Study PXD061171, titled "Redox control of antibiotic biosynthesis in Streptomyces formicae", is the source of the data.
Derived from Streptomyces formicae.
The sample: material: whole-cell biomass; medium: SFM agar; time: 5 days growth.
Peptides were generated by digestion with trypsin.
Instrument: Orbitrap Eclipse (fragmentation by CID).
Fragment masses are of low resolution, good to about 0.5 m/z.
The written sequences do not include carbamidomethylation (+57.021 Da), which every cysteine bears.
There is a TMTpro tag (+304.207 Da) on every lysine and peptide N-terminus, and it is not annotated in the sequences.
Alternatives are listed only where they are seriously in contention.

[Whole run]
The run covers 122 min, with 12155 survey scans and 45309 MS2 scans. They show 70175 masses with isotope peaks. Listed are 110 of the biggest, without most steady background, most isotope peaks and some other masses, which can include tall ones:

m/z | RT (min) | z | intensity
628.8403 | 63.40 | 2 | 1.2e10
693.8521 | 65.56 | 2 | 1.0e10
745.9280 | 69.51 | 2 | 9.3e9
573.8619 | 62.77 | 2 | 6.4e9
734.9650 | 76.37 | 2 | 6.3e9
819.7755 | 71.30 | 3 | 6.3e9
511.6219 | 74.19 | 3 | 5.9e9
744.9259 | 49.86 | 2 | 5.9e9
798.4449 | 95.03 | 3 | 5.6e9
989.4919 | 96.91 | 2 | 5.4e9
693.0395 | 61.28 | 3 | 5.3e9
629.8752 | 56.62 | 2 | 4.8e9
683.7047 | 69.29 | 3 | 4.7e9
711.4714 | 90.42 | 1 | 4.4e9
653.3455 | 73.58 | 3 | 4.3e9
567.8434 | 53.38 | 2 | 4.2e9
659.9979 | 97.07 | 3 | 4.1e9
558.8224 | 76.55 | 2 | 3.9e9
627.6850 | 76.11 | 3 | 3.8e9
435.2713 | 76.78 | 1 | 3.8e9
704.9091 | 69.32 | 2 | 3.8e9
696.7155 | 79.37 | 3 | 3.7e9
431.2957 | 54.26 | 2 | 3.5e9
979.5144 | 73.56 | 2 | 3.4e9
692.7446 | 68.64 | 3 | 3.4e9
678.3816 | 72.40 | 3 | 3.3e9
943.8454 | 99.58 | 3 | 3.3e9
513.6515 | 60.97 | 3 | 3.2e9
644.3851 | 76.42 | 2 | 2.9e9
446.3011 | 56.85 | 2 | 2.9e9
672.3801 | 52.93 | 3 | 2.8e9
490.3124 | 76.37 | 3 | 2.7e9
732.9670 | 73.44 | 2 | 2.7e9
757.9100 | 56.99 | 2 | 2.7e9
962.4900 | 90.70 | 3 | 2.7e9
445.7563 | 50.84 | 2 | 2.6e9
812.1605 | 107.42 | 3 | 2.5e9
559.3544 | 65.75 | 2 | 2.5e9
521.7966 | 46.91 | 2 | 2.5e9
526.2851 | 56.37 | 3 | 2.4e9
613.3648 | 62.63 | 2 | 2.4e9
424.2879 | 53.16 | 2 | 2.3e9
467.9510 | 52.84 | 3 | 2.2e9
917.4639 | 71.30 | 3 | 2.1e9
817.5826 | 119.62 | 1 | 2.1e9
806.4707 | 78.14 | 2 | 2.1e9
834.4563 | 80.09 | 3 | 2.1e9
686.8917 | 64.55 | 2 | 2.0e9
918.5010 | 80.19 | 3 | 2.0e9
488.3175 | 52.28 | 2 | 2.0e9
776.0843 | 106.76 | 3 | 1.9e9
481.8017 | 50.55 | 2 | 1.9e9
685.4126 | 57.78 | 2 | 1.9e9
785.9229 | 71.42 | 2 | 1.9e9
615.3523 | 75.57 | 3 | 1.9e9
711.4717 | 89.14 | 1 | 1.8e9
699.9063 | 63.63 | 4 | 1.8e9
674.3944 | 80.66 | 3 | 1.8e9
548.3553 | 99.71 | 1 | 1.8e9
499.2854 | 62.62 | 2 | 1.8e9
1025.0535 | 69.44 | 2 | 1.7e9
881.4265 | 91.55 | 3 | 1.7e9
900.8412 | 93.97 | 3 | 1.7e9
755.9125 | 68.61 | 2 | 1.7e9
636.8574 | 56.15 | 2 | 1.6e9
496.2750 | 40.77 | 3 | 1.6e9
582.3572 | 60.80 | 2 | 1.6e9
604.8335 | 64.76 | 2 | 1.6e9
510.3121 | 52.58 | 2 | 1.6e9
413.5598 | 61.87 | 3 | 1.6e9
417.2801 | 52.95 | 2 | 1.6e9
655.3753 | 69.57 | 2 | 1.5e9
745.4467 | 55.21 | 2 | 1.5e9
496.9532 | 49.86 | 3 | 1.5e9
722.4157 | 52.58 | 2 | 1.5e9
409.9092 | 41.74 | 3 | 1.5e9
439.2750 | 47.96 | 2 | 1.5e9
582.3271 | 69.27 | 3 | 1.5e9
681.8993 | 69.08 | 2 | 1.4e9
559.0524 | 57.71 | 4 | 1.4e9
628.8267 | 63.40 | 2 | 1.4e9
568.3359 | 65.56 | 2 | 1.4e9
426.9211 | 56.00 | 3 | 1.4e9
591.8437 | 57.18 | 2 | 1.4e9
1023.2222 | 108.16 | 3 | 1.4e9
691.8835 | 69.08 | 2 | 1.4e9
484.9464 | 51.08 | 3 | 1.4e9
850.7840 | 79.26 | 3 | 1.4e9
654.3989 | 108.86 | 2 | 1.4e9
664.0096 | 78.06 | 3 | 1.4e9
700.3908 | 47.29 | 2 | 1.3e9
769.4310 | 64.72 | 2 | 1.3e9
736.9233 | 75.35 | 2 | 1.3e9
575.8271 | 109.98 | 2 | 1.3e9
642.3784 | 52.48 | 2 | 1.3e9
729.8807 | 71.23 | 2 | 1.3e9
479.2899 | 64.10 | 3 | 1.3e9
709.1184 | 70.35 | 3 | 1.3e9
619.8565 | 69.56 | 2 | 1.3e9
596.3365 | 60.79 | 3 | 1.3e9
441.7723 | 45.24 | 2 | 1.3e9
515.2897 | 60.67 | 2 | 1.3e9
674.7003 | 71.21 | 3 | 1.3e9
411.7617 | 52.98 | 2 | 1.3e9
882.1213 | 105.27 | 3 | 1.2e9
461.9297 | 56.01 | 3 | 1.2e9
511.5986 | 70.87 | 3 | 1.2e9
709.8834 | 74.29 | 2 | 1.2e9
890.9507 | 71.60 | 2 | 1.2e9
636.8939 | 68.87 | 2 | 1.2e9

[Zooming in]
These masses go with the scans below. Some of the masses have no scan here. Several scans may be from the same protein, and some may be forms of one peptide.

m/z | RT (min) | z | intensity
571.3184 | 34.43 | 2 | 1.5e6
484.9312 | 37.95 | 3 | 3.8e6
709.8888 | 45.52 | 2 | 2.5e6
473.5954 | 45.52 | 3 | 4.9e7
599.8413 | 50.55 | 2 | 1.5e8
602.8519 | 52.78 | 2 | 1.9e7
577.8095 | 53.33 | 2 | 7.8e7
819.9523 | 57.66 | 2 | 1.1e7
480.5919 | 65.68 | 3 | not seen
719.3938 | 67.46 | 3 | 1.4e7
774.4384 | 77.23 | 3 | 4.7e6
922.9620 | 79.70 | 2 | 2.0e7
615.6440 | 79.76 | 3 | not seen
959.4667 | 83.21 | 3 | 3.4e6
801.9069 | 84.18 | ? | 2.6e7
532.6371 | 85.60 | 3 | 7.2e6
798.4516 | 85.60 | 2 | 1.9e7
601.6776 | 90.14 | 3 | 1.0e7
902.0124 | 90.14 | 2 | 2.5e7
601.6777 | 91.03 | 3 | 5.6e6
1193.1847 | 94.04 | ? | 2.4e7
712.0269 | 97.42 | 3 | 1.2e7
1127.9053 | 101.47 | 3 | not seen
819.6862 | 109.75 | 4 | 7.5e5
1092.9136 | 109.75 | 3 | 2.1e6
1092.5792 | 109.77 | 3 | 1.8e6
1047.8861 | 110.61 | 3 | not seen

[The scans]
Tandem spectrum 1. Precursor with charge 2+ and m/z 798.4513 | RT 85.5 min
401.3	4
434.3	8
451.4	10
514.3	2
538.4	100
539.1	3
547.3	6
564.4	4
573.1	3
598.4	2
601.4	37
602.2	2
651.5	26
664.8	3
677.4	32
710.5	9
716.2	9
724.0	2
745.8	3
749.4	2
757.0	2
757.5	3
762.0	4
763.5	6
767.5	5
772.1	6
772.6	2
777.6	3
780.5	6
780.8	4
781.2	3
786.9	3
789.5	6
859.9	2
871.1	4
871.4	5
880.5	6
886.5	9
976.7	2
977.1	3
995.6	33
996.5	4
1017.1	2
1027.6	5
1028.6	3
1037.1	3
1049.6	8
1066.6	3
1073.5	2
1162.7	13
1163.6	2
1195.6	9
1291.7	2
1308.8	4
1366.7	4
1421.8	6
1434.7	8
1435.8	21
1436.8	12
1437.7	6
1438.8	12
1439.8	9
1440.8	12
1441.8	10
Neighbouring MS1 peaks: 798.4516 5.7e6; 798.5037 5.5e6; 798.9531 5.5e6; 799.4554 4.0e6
What it could be:
* ELYGIDAEILR | 0.99
Source protein: ABC-type cobalamin/Fe3+-siderophores transport system, ATPase component (KY5_3420c, A0A291QA50)
Fragment ions:
401.3 y(3)
434.3 b(1)
547.3 b(2)
601.4 y(5)
602.2 y(5) isotope
710.5 b(3)
749.4 b(4)-H2O
767.5 b(4)
789.5 prec-H2O^2+
880.5 b(5)
886.5 y(8)
995.6 b(6)
996.5 b(6) isotope
1049.6 y(9)
1066.6 b(7)
1162.7 y(10)
1163.6 y(10) isotope
1195.6 b(8)
1308.8 b(9)
1421.8 b(10)

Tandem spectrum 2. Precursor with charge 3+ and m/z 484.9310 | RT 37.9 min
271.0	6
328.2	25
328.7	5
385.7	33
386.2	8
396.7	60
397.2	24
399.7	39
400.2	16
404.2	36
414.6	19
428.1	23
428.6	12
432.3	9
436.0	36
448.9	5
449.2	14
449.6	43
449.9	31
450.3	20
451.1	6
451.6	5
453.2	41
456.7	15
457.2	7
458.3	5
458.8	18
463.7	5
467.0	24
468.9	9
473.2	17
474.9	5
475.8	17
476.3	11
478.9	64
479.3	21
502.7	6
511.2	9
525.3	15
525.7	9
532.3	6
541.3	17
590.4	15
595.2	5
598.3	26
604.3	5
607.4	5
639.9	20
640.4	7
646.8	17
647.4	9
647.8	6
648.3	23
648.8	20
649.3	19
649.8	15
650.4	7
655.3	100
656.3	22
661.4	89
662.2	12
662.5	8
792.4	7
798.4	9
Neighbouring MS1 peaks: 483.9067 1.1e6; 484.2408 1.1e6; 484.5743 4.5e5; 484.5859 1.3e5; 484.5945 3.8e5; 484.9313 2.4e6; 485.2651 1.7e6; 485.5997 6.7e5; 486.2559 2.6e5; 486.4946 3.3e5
What it could be:
* VWAHGGHSAAR | 0.99
Source protein: Mycothiol acetyltransferase (mshD, A0A291QAJ3)
Fragment ions:
271.0 y(5)^2+
328.2 y(7)^2+
386.2 y(4)-H2O
396.7 y(8)^2+
399.7 b(4)^2+
404.2 y(4)
432.3 y(9)^2+
456.7 b(6)^2+
478.9 prec-H2O^3+
525.3 b(7)^2+ or y(10)^2+
541.3 y(5)
590.4 b(2)
598.3 y(6)
604.3 b(9)^2+
639.9 b(10)^2+
655.3 y(7)
656.3 y(7) isotope
661.4 b(3)
792.4 y(8)
798.4 b(4)

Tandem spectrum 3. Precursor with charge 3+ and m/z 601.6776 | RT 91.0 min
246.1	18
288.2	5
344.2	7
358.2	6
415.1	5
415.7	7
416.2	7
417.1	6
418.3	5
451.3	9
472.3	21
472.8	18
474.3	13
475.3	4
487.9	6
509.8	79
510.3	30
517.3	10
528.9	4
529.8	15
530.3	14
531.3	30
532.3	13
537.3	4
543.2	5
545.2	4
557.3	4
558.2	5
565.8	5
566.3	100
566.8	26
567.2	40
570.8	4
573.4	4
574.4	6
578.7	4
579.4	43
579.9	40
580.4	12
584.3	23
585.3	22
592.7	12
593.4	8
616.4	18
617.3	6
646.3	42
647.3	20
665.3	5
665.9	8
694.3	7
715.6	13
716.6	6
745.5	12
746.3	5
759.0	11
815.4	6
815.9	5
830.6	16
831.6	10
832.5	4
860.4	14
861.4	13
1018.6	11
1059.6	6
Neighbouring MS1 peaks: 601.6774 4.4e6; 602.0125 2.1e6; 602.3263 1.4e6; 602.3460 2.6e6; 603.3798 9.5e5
What it could be:
* LVVVDLDVDGGELR | 0.99
Source protein: Lipoate-protein ligase A (KY5_6762c, A0A291QJ03)
Fragment ions:
288.2 y(2)
472.3 b(6)^2+
474.3 y(4)
475.3 y(4) isotope
517.3 b(2)
529.8 b(7)^2+
531.3 y(5)
532.3 y(5) isotope
579.4 b(8)^2+
616.4 b(3)
617.3 b(3) isotope
646.3 y(6)
647.3 y(6) isotope
665.3 b(10)^2+
715.6 b(4)
716.6 b(4) isotope
745.5 y(7)
746.3 y(7) isotope
830.6 b(5)
831.6 b(5) isotope
860.4 y(8)

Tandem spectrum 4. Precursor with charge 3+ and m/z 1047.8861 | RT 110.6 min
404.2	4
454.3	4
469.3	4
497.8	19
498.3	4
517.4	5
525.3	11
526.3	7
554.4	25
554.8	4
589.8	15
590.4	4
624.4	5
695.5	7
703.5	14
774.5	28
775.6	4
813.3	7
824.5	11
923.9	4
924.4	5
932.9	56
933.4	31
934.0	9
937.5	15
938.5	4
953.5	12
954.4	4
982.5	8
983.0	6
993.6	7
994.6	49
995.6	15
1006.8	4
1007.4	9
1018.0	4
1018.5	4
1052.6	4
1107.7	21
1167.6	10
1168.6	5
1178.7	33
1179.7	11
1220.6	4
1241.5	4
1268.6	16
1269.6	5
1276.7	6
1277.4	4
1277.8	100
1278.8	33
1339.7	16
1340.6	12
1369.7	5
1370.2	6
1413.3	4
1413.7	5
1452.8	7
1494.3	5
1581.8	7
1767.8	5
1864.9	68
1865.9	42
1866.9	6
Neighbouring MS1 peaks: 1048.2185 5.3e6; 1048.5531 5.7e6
What it could be:
* VIADAYGIAVPGEELATDVEEAVAHAAR | 0.99
Source protein: Acetyl-CoA synthetase (ADP-forming) alpha chain (KY5_6943c, A0A291QJS1)
Fragment ions:
404.2 b(1)
454.3 y(4)
497.8 b(7)^2+
517.4 b(2)
525.3 y(5)
554.4 b(8)^2+
624.4 y(6)
695.5 y(7)
703.5 b(4)
774.5 b(5)
775.6 b(5) isotope
824.5 y(8)
923.9 y(18)-H2O^2+
932.9 y(18)^2+
937.5 b(6)
938.5 b(6) isotope
953.5 y(9)
954.4 y(9) isotope
982.5 y(19)^2+
994.6 b(7)
995.6 b(7) isotope
1018.5 y(20)^2+
1052.6 y(10)
1107.7 b(8)
1167.6 y(11)
1168.6 y(11) isotope
1178.7 b(9)
1179.7 b(9) isotope
1268.6 y(12)
1269.6 y(12) isotope
1277.8 b(10) or y(25)^2+
1339.7 y(13)
1340.6 y(13) isotope
1370.2 y(27)^2+
1413.3 b(25)^2+
1452.8 y(14)
1581.8 y(15)
1767.8 y(17)
1864.9 y(18)
1865.9 y(18) isotope

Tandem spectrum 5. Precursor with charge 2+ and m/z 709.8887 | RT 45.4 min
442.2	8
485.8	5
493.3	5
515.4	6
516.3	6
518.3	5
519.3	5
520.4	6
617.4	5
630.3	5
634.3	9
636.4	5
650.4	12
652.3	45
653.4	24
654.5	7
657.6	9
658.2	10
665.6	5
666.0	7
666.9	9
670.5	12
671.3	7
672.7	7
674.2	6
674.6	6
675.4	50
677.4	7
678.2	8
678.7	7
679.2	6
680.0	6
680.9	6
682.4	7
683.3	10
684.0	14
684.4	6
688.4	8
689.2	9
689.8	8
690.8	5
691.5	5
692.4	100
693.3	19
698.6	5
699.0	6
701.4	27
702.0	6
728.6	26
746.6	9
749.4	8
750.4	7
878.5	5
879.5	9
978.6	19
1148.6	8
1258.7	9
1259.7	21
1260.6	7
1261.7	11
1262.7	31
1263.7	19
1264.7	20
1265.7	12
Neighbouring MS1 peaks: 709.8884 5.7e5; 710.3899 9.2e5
What it could be:
* HVEASVGYPR | 0.90
Source protein: Putative SimX4-like protein (KY5_6983, A0A291QJW6)
Fragment ions:
442.2 b(1)
652.3 b(3)-H2O
653.4 b(3)-H2O isotope
670.5 b(3)
678.2 y(6)
749.4 y(7)
878.5 y(8)

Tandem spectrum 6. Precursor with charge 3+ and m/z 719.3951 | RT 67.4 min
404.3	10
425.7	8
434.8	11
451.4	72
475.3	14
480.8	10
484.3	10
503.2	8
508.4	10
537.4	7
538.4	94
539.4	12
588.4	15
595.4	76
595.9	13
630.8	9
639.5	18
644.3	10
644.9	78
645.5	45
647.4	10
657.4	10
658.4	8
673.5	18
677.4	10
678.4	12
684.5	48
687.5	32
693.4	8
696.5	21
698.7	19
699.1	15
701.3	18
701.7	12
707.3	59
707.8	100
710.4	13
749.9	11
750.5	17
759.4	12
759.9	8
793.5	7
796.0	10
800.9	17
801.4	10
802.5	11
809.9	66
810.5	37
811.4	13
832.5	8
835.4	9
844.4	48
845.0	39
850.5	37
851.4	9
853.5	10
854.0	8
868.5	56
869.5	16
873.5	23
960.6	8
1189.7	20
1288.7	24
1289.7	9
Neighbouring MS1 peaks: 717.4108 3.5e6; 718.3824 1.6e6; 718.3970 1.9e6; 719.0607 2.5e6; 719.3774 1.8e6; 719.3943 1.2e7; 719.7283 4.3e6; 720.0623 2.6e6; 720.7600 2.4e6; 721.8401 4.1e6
What it could be:
* VALVDASNDVGDGTSK | 0.99
Source protein: Glycerol-3-phosphate dehydrogenase (KY5_7304, A0A291QL83)
Fragment ions:
404.3 b(1)
425.7 y(6)-H2O^2+
434.8 y(6)^2+
451.4 y(1)
475.3 b(2)
484.3 y(7)^2+
538.4 y(2)
539.4 y(2) isotope
588.4 b(3)
595.4 b(9)^2+
639.5 y(3)
644.9 b(10)^2+
673.5 b(11)^2+
687.5 b(4)
696.5 y(4)
750.5 b(13)-H2O^2+
759.4 b(13)^2+
793.5 y(5)-H2O
802.5 b(5)
809.9 b(14)^2+
844.4 b(15)-H2O^2+
850.5 y(6)-H2O
851.4 y(6)-H2O isotope
853.5 b(15)^2+
868.5 y(6)
869.5 y(6) isotope
873.5 b(6)
960.6 b(7)
1189.7 b(9)
1288.7 b(10)
1289.7 b(10) isotope

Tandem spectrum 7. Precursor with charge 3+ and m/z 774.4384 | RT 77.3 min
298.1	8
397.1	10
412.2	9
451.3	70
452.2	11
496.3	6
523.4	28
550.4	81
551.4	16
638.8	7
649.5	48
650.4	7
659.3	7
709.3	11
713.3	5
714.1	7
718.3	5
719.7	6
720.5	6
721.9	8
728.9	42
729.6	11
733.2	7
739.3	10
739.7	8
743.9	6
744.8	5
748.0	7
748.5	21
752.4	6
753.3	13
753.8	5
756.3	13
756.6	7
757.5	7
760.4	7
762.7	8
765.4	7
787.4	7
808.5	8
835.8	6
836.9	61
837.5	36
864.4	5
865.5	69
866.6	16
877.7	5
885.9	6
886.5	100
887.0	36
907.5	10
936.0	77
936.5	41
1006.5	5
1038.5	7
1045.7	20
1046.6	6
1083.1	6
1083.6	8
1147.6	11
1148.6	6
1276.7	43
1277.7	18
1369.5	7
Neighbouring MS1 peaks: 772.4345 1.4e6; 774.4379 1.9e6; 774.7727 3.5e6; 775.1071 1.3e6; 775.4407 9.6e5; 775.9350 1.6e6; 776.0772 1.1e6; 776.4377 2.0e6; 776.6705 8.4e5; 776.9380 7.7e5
What it could be:
* VNEAFPGGAEPAEVVVK | 0.99
Source protein: SSD domain-containing protein (KY5_6330c, A0A291QIG3)
Fragment ions:
451.3 y(1)
452.2 y(1) isotope
523.4 y(7)^2+
550.4 y(2)
551.4 y(2) isotope
638.8 b(10)^2+
649.5 y(3)
650.4 y(3) isotope
718.3 b(4)
728.9 y(12)^2+
748.5 y(4)
787.4 b(13)^2+
836.9 b(14)^2+
865.5 b(5)
866.6 b(5) isotope
886.5 b(15)^2+
936.0 b(16)^2+
1045.7 y(7)
1046.6 y(7) isotope
1147.6 b(9)
1148.6 b(9) isotope
1276.7 b(10)
1277.7 b(10) isotope

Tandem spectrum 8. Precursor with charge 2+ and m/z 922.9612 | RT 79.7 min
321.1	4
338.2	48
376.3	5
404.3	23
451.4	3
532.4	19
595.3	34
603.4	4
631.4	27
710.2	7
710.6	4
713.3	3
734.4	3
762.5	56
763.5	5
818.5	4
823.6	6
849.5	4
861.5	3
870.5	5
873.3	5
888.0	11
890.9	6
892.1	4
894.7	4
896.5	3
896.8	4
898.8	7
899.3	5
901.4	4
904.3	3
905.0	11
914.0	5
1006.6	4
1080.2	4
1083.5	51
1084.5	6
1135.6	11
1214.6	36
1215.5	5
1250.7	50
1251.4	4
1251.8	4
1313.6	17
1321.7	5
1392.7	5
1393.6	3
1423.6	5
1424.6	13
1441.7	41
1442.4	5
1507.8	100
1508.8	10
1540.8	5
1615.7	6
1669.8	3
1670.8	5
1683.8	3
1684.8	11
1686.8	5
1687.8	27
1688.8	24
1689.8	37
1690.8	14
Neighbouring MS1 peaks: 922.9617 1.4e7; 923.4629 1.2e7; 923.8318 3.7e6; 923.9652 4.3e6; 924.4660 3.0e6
What it could be:
* VQVMPFEDAADYR | 0.99
Source protein: Catalase (KY5_5164c, A0A291QEZ8)
Fragment ions:
321.1 y(2)-NH3
338.2 y(2)
376.3 a(1)
404.3 b(1)
532.4 b(2)
595.3 y(5)
603.4 a(3)
631.4 b(3)
710.2 y(6)
734.4 a(4)
762.5 b(4)
763.5 b(4) isotope
914.0 prec-H2O^2+
1006.6 b(6)
1083.5 y(9)
1084.5 y(9) isotope
1135.6 b(7)
1214.6 y(10)
1215.5 y(10) isotope
1250.7 b(8)
1313.6 y(11)
1321.7 b(9)
1392.7 b(10)
1393.6 b(10) isotope
1423.6 y(12)-H2O
1424.6 y(12)-NH3
1441.7 y(12)
1507.8 b(11)
1508.8 b(11) isotope
1670.8 b(12)

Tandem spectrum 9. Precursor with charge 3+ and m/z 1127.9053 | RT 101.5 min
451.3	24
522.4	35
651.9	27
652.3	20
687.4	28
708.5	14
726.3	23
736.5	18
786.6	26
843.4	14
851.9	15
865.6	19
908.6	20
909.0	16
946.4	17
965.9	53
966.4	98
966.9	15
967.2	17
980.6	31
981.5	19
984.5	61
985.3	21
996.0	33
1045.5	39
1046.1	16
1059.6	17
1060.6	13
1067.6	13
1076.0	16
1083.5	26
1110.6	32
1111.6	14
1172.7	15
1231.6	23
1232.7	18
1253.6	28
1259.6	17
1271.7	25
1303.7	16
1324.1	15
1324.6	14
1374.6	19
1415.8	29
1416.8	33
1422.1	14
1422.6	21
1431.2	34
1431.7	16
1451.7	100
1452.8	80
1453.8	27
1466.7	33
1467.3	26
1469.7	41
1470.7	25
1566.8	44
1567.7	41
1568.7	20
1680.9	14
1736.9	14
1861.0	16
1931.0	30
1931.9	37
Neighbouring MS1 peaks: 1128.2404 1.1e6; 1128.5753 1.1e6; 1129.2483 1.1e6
What it could be:
* HFLDELGDALGTELDPENMDETLAK | 0.99
Source protein: Acetylornithine deacetylase/Succinyl-diaminopimelate desuccinylase-related deacylase (KY5_1509c, A0A291Q4V6)
Fragment ions:
451.3 y(1)
522.4 y(2)
651.9 b(9)^2+
708.5 b(10)^2+
726.3 y(10)^2+
736.5 y(4)
851.9 b(13)^2+
865.6 y(5)
908.6 b(14)^2+
946.4 b(5) or y(14)-H2O^2+
966.4 b(15)^2+
980.6 y(6)
981.5 y(6) isotope
1059.6 b(6)
1060.6 b(6) isotope
1076.0 y(17)^2+
1111.6 y(7)
1231.6 b(8)
1232.7 b(8) isotope
1324.1 b(21)^2+
1374.6 b(22)^2+
1415.8 b(10)
1431.2 b(23)^2+
1451.7 y(10)
1452.8 y(10) isotope
1466.7 b(24)^2+
1566.8 y(11)
1567.7 y(11) isotope
1931.0 b(15)
1931.9 b(15) isotope

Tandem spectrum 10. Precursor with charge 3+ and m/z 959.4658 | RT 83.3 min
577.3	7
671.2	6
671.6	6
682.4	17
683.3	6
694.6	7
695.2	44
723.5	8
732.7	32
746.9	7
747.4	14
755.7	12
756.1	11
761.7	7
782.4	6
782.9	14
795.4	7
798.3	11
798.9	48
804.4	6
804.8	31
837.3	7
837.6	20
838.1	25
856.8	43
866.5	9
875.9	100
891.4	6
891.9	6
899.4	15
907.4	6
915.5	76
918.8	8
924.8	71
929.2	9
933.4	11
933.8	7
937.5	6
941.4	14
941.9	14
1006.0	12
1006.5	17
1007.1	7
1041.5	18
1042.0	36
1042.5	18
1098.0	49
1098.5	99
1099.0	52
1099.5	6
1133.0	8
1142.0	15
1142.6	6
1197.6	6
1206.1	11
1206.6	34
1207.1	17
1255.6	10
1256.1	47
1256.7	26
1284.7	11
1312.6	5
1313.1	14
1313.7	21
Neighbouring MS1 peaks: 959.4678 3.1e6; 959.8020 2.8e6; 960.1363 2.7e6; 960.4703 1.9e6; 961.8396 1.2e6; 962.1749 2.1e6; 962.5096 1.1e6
What it could be:
* HLVDNHPDLFAGCTEAISEVGGFS | 0.99
Source protein: Acetylornithine deacetylase/Succinyl-diaminopimelate desuccinylase-related deacylase (KY5_1509c, A0A291Q4V6)
Fragment ions:
577.3 y(6)-H2O
682.4 y(7)
683.3 y(7) isotope
695.2 b(16)^3+
732.7 b(17)^3+
795.4 y(8)
804.8 b(19)^3+
837.6 b(20)^3+
856.8 b(21)^3+
866.5 y(9)
875.9 b(22)^3+
924.8 b(23)^3+
941.9 b(14)^2+
1006.0 b(15)^2+
1042.0 b(16)^2+
1098.5 b(17)^2+
1142.0 b(18)^2+
1206.1 b(19)^2+
1256.1 b(20)^2+
1256.7 y(12)
1313.7 y(13)

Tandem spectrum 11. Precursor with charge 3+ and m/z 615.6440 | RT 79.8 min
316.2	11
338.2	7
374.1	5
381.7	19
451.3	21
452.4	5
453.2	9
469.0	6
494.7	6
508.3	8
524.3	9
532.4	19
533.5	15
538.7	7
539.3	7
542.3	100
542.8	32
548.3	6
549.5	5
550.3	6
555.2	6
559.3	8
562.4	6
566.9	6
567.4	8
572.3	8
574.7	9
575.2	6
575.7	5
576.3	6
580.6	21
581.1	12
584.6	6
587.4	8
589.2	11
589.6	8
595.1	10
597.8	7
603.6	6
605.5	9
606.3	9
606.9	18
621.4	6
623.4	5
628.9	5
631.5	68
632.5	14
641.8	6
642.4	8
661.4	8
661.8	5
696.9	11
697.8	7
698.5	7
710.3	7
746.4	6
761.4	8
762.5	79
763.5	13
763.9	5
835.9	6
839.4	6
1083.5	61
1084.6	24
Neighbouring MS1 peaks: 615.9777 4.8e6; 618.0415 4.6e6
The same neutral mass as scan 8, in a different charge state and at about the same time. Shared peaks include that scan's b(2), b(3), b(4), y(2), y(6) and y(9).
What it could be:
* VQVMPFEDAADYR | 0.99
Source protein: Catalase (KY5_5164c, A0A291QEZ8)
Fragment ions:
316.2 b(3)^2+
338.2 y(2)
381.7 b(4)^2+
453.2 y(3)
524.3 y(4)
532.4 b(2)
542.3 y(9)^2+
631.5 b(3)
632.5 b(3) isotope
661.4 b(9)^2+
696.9 b(10)^2+
710.3 y(6)
762.5 b(4)
763.5 b(4) isotope
839.4 y(7)
1083.5 y(9)
1084.6 y(9) isotope

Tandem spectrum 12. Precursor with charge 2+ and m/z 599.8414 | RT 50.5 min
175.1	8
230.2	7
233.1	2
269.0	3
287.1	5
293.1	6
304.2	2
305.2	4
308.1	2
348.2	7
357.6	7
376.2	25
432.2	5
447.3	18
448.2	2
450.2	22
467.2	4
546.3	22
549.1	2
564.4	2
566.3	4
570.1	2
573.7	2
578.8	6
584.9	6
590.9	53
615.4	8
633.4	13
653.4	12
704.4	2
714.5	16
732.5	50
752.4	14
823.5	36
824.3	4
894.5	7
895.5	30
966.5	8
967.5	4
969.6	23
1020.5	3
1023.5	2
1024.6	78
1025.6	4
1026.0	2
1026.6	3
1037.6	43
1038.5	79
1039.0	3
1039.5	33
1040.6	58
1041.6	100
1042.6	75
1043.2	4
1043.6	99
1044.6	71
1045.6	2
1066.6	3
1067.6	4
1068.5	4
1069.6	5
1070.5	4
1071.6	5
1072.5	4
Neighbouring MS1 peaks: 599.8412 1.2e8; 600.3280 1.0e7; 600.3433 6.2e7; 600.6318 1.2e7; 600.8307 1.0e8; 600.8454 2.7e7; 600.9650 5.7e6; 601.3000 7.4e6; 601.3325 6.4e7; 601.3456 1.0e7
What it could be:
* AAVSVYER | 0.99
Source protein: Mycothiol acetyltransferase (mshD, A0A291QAJ3)
Fragment ions:
175.1 y(1)
287.1 y(2)-NH3
304.2 y(2)
348.2 a(1)
376.2 b(1)
447.3 b(2)
448.2 b(2) isotope
450.2 y(3)-NH3
467.2 y(3)
546.3 b(3)
566.3 y(4)
590.9 prec-H2O^2+
615.4 b(4)-H2O
633.4 b(4)
653.4 y(5)
704.4 a(5)
714.5 b(5)-H2O
732.5 b(5)
752.4 y(6)
823.5 y(7)
824.3 y(7) isotope
895.5 b(6)
1024.6 b(7)
1025.6 b(7) isotope

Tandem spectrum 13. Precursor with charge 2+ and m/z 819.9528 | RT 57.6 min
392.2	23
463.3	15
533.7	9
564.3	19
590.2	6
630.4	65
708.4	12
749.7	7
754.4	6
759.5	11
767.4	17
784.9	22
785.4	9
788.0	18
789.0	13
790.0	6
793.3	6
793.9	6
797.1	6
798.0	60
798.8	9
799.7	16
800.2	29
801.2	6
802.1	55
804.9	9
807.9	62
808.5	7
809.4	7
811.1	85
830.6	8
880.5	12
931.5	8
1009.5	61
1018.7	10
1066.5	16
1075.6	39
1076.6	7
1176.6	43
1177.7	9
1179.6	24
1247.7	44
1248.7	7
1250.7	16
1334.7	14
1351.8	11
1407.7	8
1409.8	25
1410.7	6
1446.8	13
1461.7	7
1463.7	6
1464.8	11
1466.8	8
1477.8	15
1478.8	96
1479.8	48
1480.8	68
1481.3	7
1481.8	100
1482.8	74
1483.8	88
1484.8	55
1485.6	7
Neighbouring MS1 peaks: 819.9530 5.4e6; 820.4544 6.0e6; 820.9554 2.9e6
What it could be:
* SATGSTAEGIATLR | 0.99
Source protein: Glycerol-3-phosphate dehydrogenase (KY5_7304, A0A291QL83)
Fragment ions:
392.2 b(1)
463.3 b(2)
564.3 b(3)
630.4 y(6)
708.4 b(5)
759.5 y(7)
809.4 b(6)
811.1 prec-H2O^2+
830.6 y(8)
880.5 b(7)
931.5 y(9)
1009.5 b(8)
1018.7 y(10)
1066.5 b(9)
1075.6 y(11)
1076.6 y(11) isotope
1176.6 y(12)
1177.7 y(12) isotope
1179.6 b(10)
1247.7 y(13)
1248.7 y(13) isotope
1250.7 b(11)
1351.8 b(12)
1446.8 b(13)-H2O
1464.8 b(13)

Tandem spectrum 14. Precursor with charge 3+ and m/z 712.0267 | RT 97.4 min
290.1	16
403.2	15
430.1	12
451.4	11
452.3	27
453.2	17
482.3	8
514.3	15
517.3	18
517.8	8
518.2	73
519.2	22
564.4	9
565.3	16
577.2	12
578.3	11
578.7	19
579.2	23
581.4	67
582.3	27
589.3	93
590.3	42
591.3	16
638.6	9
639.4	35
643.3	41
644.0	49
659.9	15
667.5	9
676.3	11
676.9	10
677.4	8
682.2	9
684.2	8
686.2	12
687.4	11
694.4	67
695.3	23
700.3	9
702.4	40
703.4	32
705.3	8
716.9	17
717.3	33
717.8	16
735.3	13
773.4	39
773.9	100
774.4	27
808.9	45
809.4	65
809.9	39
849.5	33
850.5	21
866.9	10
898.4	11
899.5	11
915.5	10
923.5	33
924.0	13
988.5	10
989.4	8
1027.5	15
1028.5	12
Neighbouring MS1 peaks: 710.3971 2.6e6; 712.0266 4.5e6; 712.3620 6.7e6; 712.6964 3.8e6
What it could be:
* YLPGYEEEFLADLDR | 0.99
Source protein: Acetylornithine deacetylase/Succinyl-diaminopimelate desuccinylase-related deacylase (KY5_1509c, A0A291Q4V6)
Fragment ions:
290.1 y(2)
403.2 y(3)
518.2 y(4)
519.2 y(4) isotope
578.7 b(7)^2+
581.4 b(2)
582.3 b(2) isotope
589.3 y(5)
590.3 y(5) isotope
643.3 b(8)^2+
684.2 y(6)-H2O
700.3 y(11)^2+
702.4 y(6)
717.3 b(9)^2+
773.9 b(10)^2+
809.4 b(11)^2+
849.5 y(7)
850.5 y(7) isotope
866.9 b(12)^2+
1027.5 b(6)
1028.5 b(6) isotope

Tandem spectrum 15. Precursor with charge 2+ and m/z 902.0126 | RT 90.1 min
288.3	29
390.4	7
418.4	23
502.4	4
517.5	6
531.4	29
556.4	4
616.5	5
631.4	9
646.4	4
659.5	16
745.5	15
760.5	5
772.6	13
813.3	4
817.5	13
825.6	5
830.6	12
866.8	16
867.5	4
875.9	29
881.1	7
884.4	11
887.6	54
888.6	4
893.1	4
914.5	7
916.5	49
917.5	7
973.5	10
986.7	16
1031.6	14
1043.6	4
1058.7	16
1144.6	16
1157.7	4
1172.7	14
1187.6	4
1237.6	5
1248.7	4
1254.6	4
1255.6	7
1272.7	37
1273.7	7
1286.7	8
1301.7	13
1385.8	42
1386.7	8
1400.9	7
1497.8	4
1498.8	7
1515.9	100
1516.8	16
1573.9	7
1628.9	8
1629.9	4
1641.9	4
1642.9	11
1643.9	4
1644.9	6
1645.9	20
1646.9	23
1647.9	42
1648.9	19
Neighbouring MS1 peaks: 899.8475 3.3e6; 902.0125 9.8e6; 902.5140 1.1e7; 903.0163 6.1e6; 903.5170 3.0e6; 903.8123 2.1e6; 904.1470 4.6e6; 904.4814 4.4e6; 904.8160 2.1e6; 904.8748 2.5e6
The same neutral mass as scan 3, in a different charge state. The peaks in common include scan 3's b(2), b(3), b(5), y(2), y(5), y(6) and y(7).
What it could be:
* LVVVDLDVDGGELR | 0.99
Source protein: Lipoate-protein ligase A (KY5_6762c, A0A291QJ03)
Fragment ions:
288.3 y(2)
390.4 a(1)
418.4 b(1)
517.5 b(2)
531.4 y(5)
616.5 b(3)
646.4 y(6)
745.5 y(7)
830.6 b(5)
893.1 prec-H2O^2+
973.5 y(9)
1058.7 b(7)
1157.7 b(8)
1187.6 y(11)
1254.6 b(9)-H2O
1272.7 b(9)
1273.7 b(9) isotope
1286.7 y(12)
1385.8 y(13)
1497.8 b(12)-H2O
1498.8 b(12)-NH3
1515.9 b(12)
1516.8 b(12) isotope
1628.9 b(13)
1629.9 b(13) isotope

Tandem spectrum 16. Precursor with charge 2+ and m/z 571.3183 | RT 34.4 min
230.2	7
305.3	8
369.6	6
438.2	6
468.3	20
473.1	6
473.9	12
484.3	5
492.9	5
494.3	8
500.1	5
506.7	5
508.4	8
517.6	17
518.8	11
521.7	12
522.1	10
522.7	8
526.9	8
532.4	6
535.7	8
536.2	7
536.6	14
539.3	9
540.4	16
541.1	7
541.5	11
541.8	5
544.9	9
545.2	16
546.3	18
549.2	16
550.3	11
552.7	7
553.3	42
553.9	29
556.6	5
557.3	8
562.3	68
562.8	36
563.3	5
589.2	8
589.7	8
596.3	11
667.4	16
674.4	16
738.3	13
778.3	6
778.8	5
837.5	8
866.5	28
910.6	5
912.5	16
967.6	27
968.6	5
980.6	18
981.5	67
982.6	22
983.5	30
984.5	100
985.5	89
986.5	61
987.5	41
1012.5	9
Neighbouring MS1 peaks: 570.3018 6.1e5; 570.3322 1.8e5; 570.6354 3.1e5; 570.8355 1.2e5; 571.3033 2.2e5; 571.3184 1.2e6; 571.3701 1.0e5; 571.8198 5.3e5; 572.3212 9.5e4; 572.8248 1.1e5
What it could be:
* YQAAQTR | 0.99
Source protein: Methionine ABC transporter ATP-binding protein (KY5_6858, A0A291QK41)
Fragment ions:
468.3 b(1)
546.3 y(5)
562.3 prec-H2O^2+
596.3 b(2)
667.4 b(3)
674.4 y(6)
738.3 b(4)
866.5 b(5)
967.6 b(6)
968.6 b(6) isotope

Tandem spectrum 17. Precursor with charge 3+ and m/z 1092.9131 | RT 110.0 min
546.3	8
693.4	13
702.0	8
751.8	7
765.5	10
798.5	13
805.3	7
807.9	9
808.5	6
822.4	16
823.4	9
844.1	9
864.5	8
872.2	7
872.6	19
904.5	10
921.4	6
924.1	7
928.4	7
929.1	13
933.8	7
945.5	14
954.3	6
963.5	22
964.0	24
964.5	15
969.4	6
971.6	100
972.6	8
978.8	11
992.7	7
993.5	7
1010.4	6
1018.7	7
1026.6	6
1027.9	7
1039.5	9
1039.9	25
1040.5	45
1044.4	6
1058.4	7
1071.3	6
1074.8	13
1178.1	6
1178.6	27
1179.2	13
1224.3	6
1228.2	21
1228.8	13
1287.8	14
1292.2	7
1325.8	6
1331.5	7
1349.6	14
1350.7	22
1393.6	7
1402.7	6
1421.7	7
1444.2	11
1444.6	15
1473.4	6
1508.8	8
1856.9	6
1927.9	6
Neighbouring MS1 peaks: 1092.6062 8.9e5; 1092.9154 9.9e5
What it could be:
* FSPEVVGPAVDVLAGLAGDGQAVEFGVGTGR with an M+1 precursor | 0.85
Source protein: Methyltransferase SCO0408 (KY5_0275, A0A291Q193)
Fragment ions:
546.3 y(6)
693.4 y(7)
765.5 b(4)
805.3 y(8)-NH3
822.4 y(8)
823.4 y(8) isotope
864.5 b(5)
872.2 b(15)^2+
904.5 y(9)-NH3
921.4 y(9)
945.5 b(6)-H2O
963.5 b(6)
964.0 b(17)^2+
1044.4 y(22)^2+
1178.6 b(22)^2+
1228.2 b(23)^2+
1287.8 b(10)
1292.2 b(24)^2+
1331.5 y(14)-H2O
1349.6 y(14)
1444.2 b(27)^2+
1856.9 y(20)-NH3

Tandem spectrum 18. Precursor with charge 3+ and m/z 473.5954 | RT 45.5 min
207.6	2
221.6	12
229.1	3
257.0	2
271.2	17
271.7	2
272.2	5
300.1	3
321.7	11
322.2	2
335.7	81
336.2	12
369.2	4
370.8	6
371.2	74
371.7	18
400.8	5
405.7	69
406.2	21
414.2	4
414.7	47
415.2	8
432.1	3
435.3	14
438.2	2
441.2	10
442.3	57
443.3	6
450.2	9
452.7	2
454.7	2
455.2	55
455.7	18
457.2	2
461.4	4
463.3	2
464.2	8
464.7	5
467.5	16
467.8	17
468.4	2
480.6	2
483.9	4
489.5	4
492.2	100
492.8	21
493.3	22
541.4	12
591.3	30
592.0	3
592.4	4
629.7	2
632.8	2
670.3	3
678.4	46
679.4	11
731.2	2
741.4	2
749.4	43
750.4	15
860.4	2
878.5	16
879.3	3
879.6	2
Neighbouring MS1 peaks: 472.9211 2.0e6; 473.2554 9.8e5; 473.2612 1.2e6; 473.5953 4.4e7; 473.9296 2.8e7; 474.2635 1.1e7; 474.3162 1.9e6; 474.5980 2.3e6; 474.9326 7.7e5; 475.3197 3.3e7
The same neutral mass as scan 5, in a different charge state and at about the same time. The peaks in common include that scan's b(1), y(6), y(7) and y(8).
What it could be:
* HVEASVGYPR | 0.99
Source protein: Putative SimX4-like protein (KY5_6983, A0A291QJW6)
Fragment ions:
221.6 b(1)^2+
271.2 b(2)^2+
335.7 b(3)^2+
371.2 b(4)^2+
405.7 b(5)-H2O^2+
414.7 b(5)^2+
435.3 y(3)
442.3 b(1)
443.3 b(1) isotope
455.7 b(6)-H2O^2+ or b(6)-NH3^2+
464.2 b(6)^2+
467.8 prec-H2O^3+
489.5 y(9)^2+
492.2 y(4)
492.8 b(7)^2+
541.4 b(2)
591.3 y(5)
678.4 y(6)
679.4 y(6) isotope
741.4 b(4)
749.4 y(7)
750.4 y(7) isotope
878.5 y(8)
879.3 y(8) isotope

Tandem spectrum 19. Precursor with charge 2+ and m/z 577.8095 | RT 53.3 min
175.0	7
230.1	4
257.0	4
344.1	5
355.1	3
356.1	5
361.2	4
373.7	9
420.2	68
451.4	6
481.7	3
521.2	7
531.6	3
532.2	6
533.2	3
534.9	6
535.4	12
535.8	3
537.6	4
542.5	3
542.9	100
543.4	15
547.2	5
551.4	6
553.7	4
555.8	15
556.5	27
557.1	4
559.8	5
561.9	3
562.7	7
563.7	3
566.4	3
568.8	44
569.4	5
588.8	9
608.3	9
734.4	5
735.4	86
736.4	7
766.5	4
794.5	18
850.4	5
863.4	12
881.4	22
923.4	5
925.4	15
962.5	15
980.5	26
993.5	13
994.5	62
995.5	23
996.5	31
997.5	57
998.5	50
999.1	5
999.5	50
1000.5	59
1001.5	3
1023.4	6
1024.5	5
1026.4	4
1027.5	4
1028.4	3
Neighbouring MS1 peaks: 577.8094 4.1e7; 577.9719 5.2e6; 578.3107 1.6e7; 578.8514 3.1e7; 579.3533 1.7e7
What it could be:
* DTSWSVR | 0.99
Source protein: RNA polymerase sigma factor SigF (J4032_32390, A0ABY3WSF4)
Fragment ions:
175.0 y(1)
344.1 y(3)-NH3
361.2 y(3)
420.2 b(1)
521.2 b(2)
547.2 y(4)
568.8 prec-H2O^2+
608.3 b(3)
735.4 y(6)
736.4 y(6) isotope
794.5 b(4)
863.4 b(5)-H2O
881.4 b(5)
962.5 b(6)-H2O
980.5 b(6)

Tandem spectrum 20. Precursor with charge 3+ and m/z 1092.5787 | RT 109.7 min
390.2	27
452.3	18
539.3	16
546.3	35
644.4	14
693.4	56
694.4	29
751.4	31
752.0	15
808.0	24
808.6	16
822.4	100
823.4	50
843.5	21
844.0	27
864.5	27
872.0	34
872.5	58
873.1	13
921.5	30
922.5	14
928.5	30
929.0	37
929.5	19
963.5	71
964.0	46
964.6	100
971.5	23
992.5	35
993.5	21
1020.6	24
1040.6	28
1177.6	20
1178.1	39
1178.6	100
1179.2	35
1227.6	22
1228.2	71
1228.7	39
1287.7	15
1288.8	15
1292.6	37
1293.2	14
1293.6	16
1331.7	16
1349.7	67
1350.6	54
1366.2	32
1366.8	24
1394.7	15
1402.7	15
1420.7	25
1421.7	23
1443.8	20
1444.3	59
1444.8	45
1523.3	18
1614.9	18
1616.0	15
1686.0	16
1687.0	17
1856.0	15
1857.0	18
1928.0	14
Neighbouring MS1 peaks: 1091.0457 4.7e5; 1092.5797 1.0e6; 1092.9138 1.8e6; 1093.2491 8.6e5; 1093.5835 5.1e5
What it could be:
* FSPEVVGPAVDVLAGLAGDGQAVEFGVGTGR | 0.99
Source protein: Methyltransferase SCO0408 (KY5_0275, A0A291Q193)
Fragment ions:
390.2 y(4)
452.3 b(1)
539.3 b(2)
546.3 y(6)
644.4 b(10)^2+
693.4 y(7)
694.4 y(7) isotope
751.4 b(12)^2+
808.0 b(13)^2+
822.4 y(8)
823.4 y(8) isotope
843.5 b(14)^2+
864.5 b(5)
872.0 b(15)^2+
921.5 y(9)
922.5 y(9) isotope
929.0 b(16)^2+
963.5 b(6)
964.0 b(17)^2+
992.5 y(10) or b(18)^2+
1020.6 b(7)
1177.6 y(12)
1178.6 b(22)^2+
1227.6 b(23)^2+
1287.7 b(10)
1288.8 b(10) isotope
1292.6 y(13)
1331.7 y(14)-H2O
1349.7 y(14)
1350.6 y(14) isotope
1366.2 b(25)^2+
1394.7 b(26)^2+
1402.7 b(11)
1420.7 y(15)
1421.7 y(15) isotope
1443.8 b(27)^2+
1523.3 b(29)^2+
1614.9 b(13)
1616.0 b(13) isotope
1686.0 b(14)
1687.0 b(14) isotope
1856.0 b(16) or y(20)-H2O

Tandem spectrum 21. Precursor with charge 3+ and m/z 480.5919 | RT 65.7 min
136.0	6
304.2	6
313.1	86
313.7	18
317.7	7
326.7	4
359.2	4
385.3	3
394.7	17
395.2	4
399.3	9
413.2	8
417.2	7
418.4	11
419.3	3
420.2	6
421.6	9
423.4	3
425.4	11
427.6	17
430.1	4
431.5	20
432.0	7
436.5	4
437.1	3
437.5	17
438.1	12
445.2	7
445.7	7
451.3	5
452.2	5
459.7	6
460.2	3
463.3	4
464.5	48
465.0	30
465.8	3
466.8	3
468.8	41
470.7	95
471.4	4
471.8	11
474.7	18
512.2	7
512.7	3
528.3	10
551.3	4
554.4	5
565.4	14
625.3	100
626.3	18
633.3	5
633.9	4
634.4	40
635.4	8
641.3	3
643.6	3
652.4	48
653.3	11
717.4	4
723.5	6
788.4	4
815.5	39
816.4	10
What it could be:
* LFSYPDTHR | 0.99
Source protein: Catalase (KY5_5164c, A0A291QEZ8)
Fragment ions:
136.0 Y immonium
313.1 y(5)^2+
394.7 y(6)^2+
399.3 b(4)-H2O^2+
413.2 y(3)
418.4 b(1)
419.3 b(1) isotope
438.1 y(7)^2+
474.7 prec-H2O^3+
528.3 y(4)
565.4 b(2)
625.3 y(5)
626.3 y(5) isotope
634.4 b(3)-H2O
635.4 b(3)-H2O isotope
652.4 b(3)
653.3 b(3) isotope
788.4 y(6)
815.5 b(4)
816.4 b(4) isotope

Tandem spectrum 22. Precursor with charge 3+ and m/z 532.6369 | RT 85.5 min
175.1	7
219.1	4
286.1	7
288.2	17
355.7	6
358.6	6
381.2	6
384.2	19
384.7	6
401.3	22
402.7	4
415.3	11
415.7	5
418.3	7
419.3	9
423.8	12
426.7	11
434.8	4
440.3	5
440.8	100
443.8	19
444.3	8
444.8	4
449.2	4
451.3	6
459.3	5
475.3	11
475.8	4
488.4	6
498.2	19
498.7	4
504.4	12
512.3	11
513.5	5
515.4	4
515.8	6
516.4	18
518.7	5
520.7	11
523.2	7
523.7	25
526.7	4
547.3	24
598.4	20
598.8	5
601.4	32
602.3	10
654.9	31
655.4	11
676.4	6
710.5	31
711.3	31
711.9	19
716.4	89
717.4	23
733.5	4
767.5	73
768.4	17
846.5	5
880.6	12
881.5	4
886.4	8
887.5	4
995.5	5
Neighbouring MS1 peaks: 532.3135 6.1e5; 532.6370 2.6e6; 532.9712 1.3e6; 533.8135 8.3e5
The same neutral mass as scan 1, in a different charge state and at about the same time. Recurring here: that scan's b(2), b(3), b(4), b(5), b(6), y(3), y(5) and y(8).
What it could be:
* ELYGIDAEILR | 0.99
Source protein: ABC-type cobalamin/Fe3+-siderophores transport system, ATPase component (KY5_3420c, A0A291QA50)
Fragment ions:
175.1 y(1)
288.2 y(2)
358.6 y(6)^2+
401.3 y(3)
415.3 y(7)^2+
440.8 b(5)^2+
443.8 y(8)^2+
498.2 b(6)^2+
512.3 y(4)-H2O
516.4 y(9)-H2O^2+
547.3 b(2)
598.4 b(8)^2+
601.4 y(5)
602.3 y(5) isotope
654.9 b(9)^2+
710.5 b(3)
716.4 y(6)
717.4 y(6) isotope
767.5 b(4)
768.4 b(4) isotope
880.6 b(5)
881.5 b(5) isotope
886.4 y(8)
887.5 y(8) isotope
995.5 b(6)

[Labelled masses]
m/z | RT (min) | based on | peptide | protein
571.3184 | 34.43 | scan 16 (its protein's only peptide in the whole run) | YQAAQTR | Methionine ABC transporter ATP-binding protein (A0A291QK41) (rests on one peptide)
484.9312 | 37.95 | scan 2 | VWAHGGHSAAR | mshD
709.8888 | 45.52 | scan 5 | HVEASVGYPR | Putative SimX4-like protein (A0A291QJW6)
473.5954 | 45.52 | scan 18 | HVEASVGYPR | Putative SimX4-like protein (A0A291QJW6)
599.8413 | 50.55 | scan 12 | AAVSVYER | mshD
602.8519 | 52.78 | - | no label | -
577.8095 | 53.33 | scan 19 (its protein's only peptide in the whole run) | DTSWSVR | RNA polymerase sigma factor SigF (A0ABY3WSF4) (rests on one peptide)
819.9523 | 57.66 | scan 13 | SATGSTAEGIATLR | Glycerol-3-phosphate dehydrogenase (A0A291QL83)
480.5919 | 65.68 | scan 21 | LFSYPDTHR | Catalase (A0A291QEZ8)
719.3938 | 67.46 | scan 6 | VALVDASNDVGDGTSK | Glycerol-3-phosphate dehydrogenase (A0A291QL83)
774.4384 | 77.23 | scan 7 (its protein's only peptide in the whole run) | VNEAFPGGAEPAEVVVK | SSD domain-containing protein (A0A291QIG3) (rests on one peptide)
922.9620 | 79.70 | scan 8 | VQVMPFEDAADYR | Catalase (A0A291QEZ8)
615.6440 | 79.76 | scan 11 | VQVMPFEDAADYR | Catalase (A0A291QEZ8)
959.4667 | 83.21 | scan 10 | HLVDNHPDLFAGCTEAISEVGGFS | Acetylornithine deacetylase/Succinyl-diaminopimelate desuccinylase-related deacylase (A0A291Q4V6)
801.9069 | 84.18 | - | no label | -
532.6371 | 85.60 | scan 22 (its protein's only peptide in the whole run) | ELYGIDAEILR | ABC-type cobalamin/Fe3+-siderophores transport system, ATPase component (A0A291QA50) (rests on one peptide)
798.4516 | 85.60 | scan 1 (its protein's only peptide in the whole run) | ELYGIDAEILR | ABC-type cobalamin/Fe3+-siderophores transport system, ATPase component (A0A291QA50) (rests on one peptide)
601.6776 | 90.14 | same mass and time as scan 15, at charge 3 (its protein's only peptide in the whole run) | LVVVDLDVDGGELR | Lipoate-protein ligase A (A0A291QJ03) (rests on one peptide)
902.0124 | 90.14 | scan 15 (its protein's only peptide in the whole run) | LVVVDLDVDGGELR | Lipoate-protein ligase A (A0A291QJ03) (rests on one peptide)
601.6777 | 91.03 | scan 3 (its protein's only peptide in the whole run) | LVVVDLDVDGGELR | Lipoate-protein ligase A (A0A291QJ03) (rests on one peptide)
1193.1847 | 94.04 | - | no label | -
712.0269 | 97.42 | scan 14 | YLPGYEEEFLADLDR | Acetylornithine deacetylase/Succinyl-diaminopimelate desuccinylase-related deacylase (A0A291Q4V6)
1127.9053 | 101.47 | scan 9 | HFLDELGDALGTELDPENMDETLAK | Acetylornithine deacetylase/Succinyl-diaminopimelate desuccinylase-related deacylase (A0A291Q4V6)
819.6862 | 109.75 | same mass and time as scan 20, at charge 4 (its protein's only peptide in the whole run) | FSPEVVGPAVDVLAGLAGDGQAVEFGVGTGR | Methyltransferase SCO0408 (A0A291Q193) (rests on one peptide)
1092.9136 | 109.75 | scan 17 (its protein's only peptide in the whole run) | FSPEVVGPAVDVLAGLAGDGQAVEFGVGTGR with an M+1 precursor | Methyltransferase SCO0408 (A0A291Q193) (rests on one peptide)
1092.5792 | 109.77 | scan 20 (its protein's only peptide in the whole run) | FSPEVVGPAVDVLAGLAGDGQAVEFGVGTGR | Methyltransferase SCO0408 (A0A291Q193) (rests on one peptide)
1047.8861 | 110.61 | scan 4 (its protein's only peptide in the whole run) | VIADAYGIAVPGEELATDVEEAVAHAAR | Acetyl-CoA synthetase (ADP-forming) alpha chain (A0A291QJS1) (rests on one peptide)

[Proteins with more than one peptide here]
- Scans 2 and 12: 2 peptides of Mycothiol acetyltransferase (mshD, A0A291QAJ3). These scans cover residues 124-134 and 289-296 of its 312 residues.
- Scans 6 and 13: 2 peptides of Glycerol-3-phosphate dehydrogenase (KY5_7304, A0A291QL83). These scans cover residues 50-65 and 298-311 of its 482 residues.
- Scans 8, 11 and 21: 2 peptides of Catalase (KY5_5164c, A0A291QEZ8). These scans cover residues 257-269 and 331-339 of its 480 residues.
- Scans 9, 10 and 14: 3 peptides of Acetylornithine deacetylase/Succinyl-diaminopimelate desuccinylase-related deacylase (KY5_1509c, A0A291Q4V6). These scans cover residues 164-187, 254-278 and 320-334 of its 441 residues.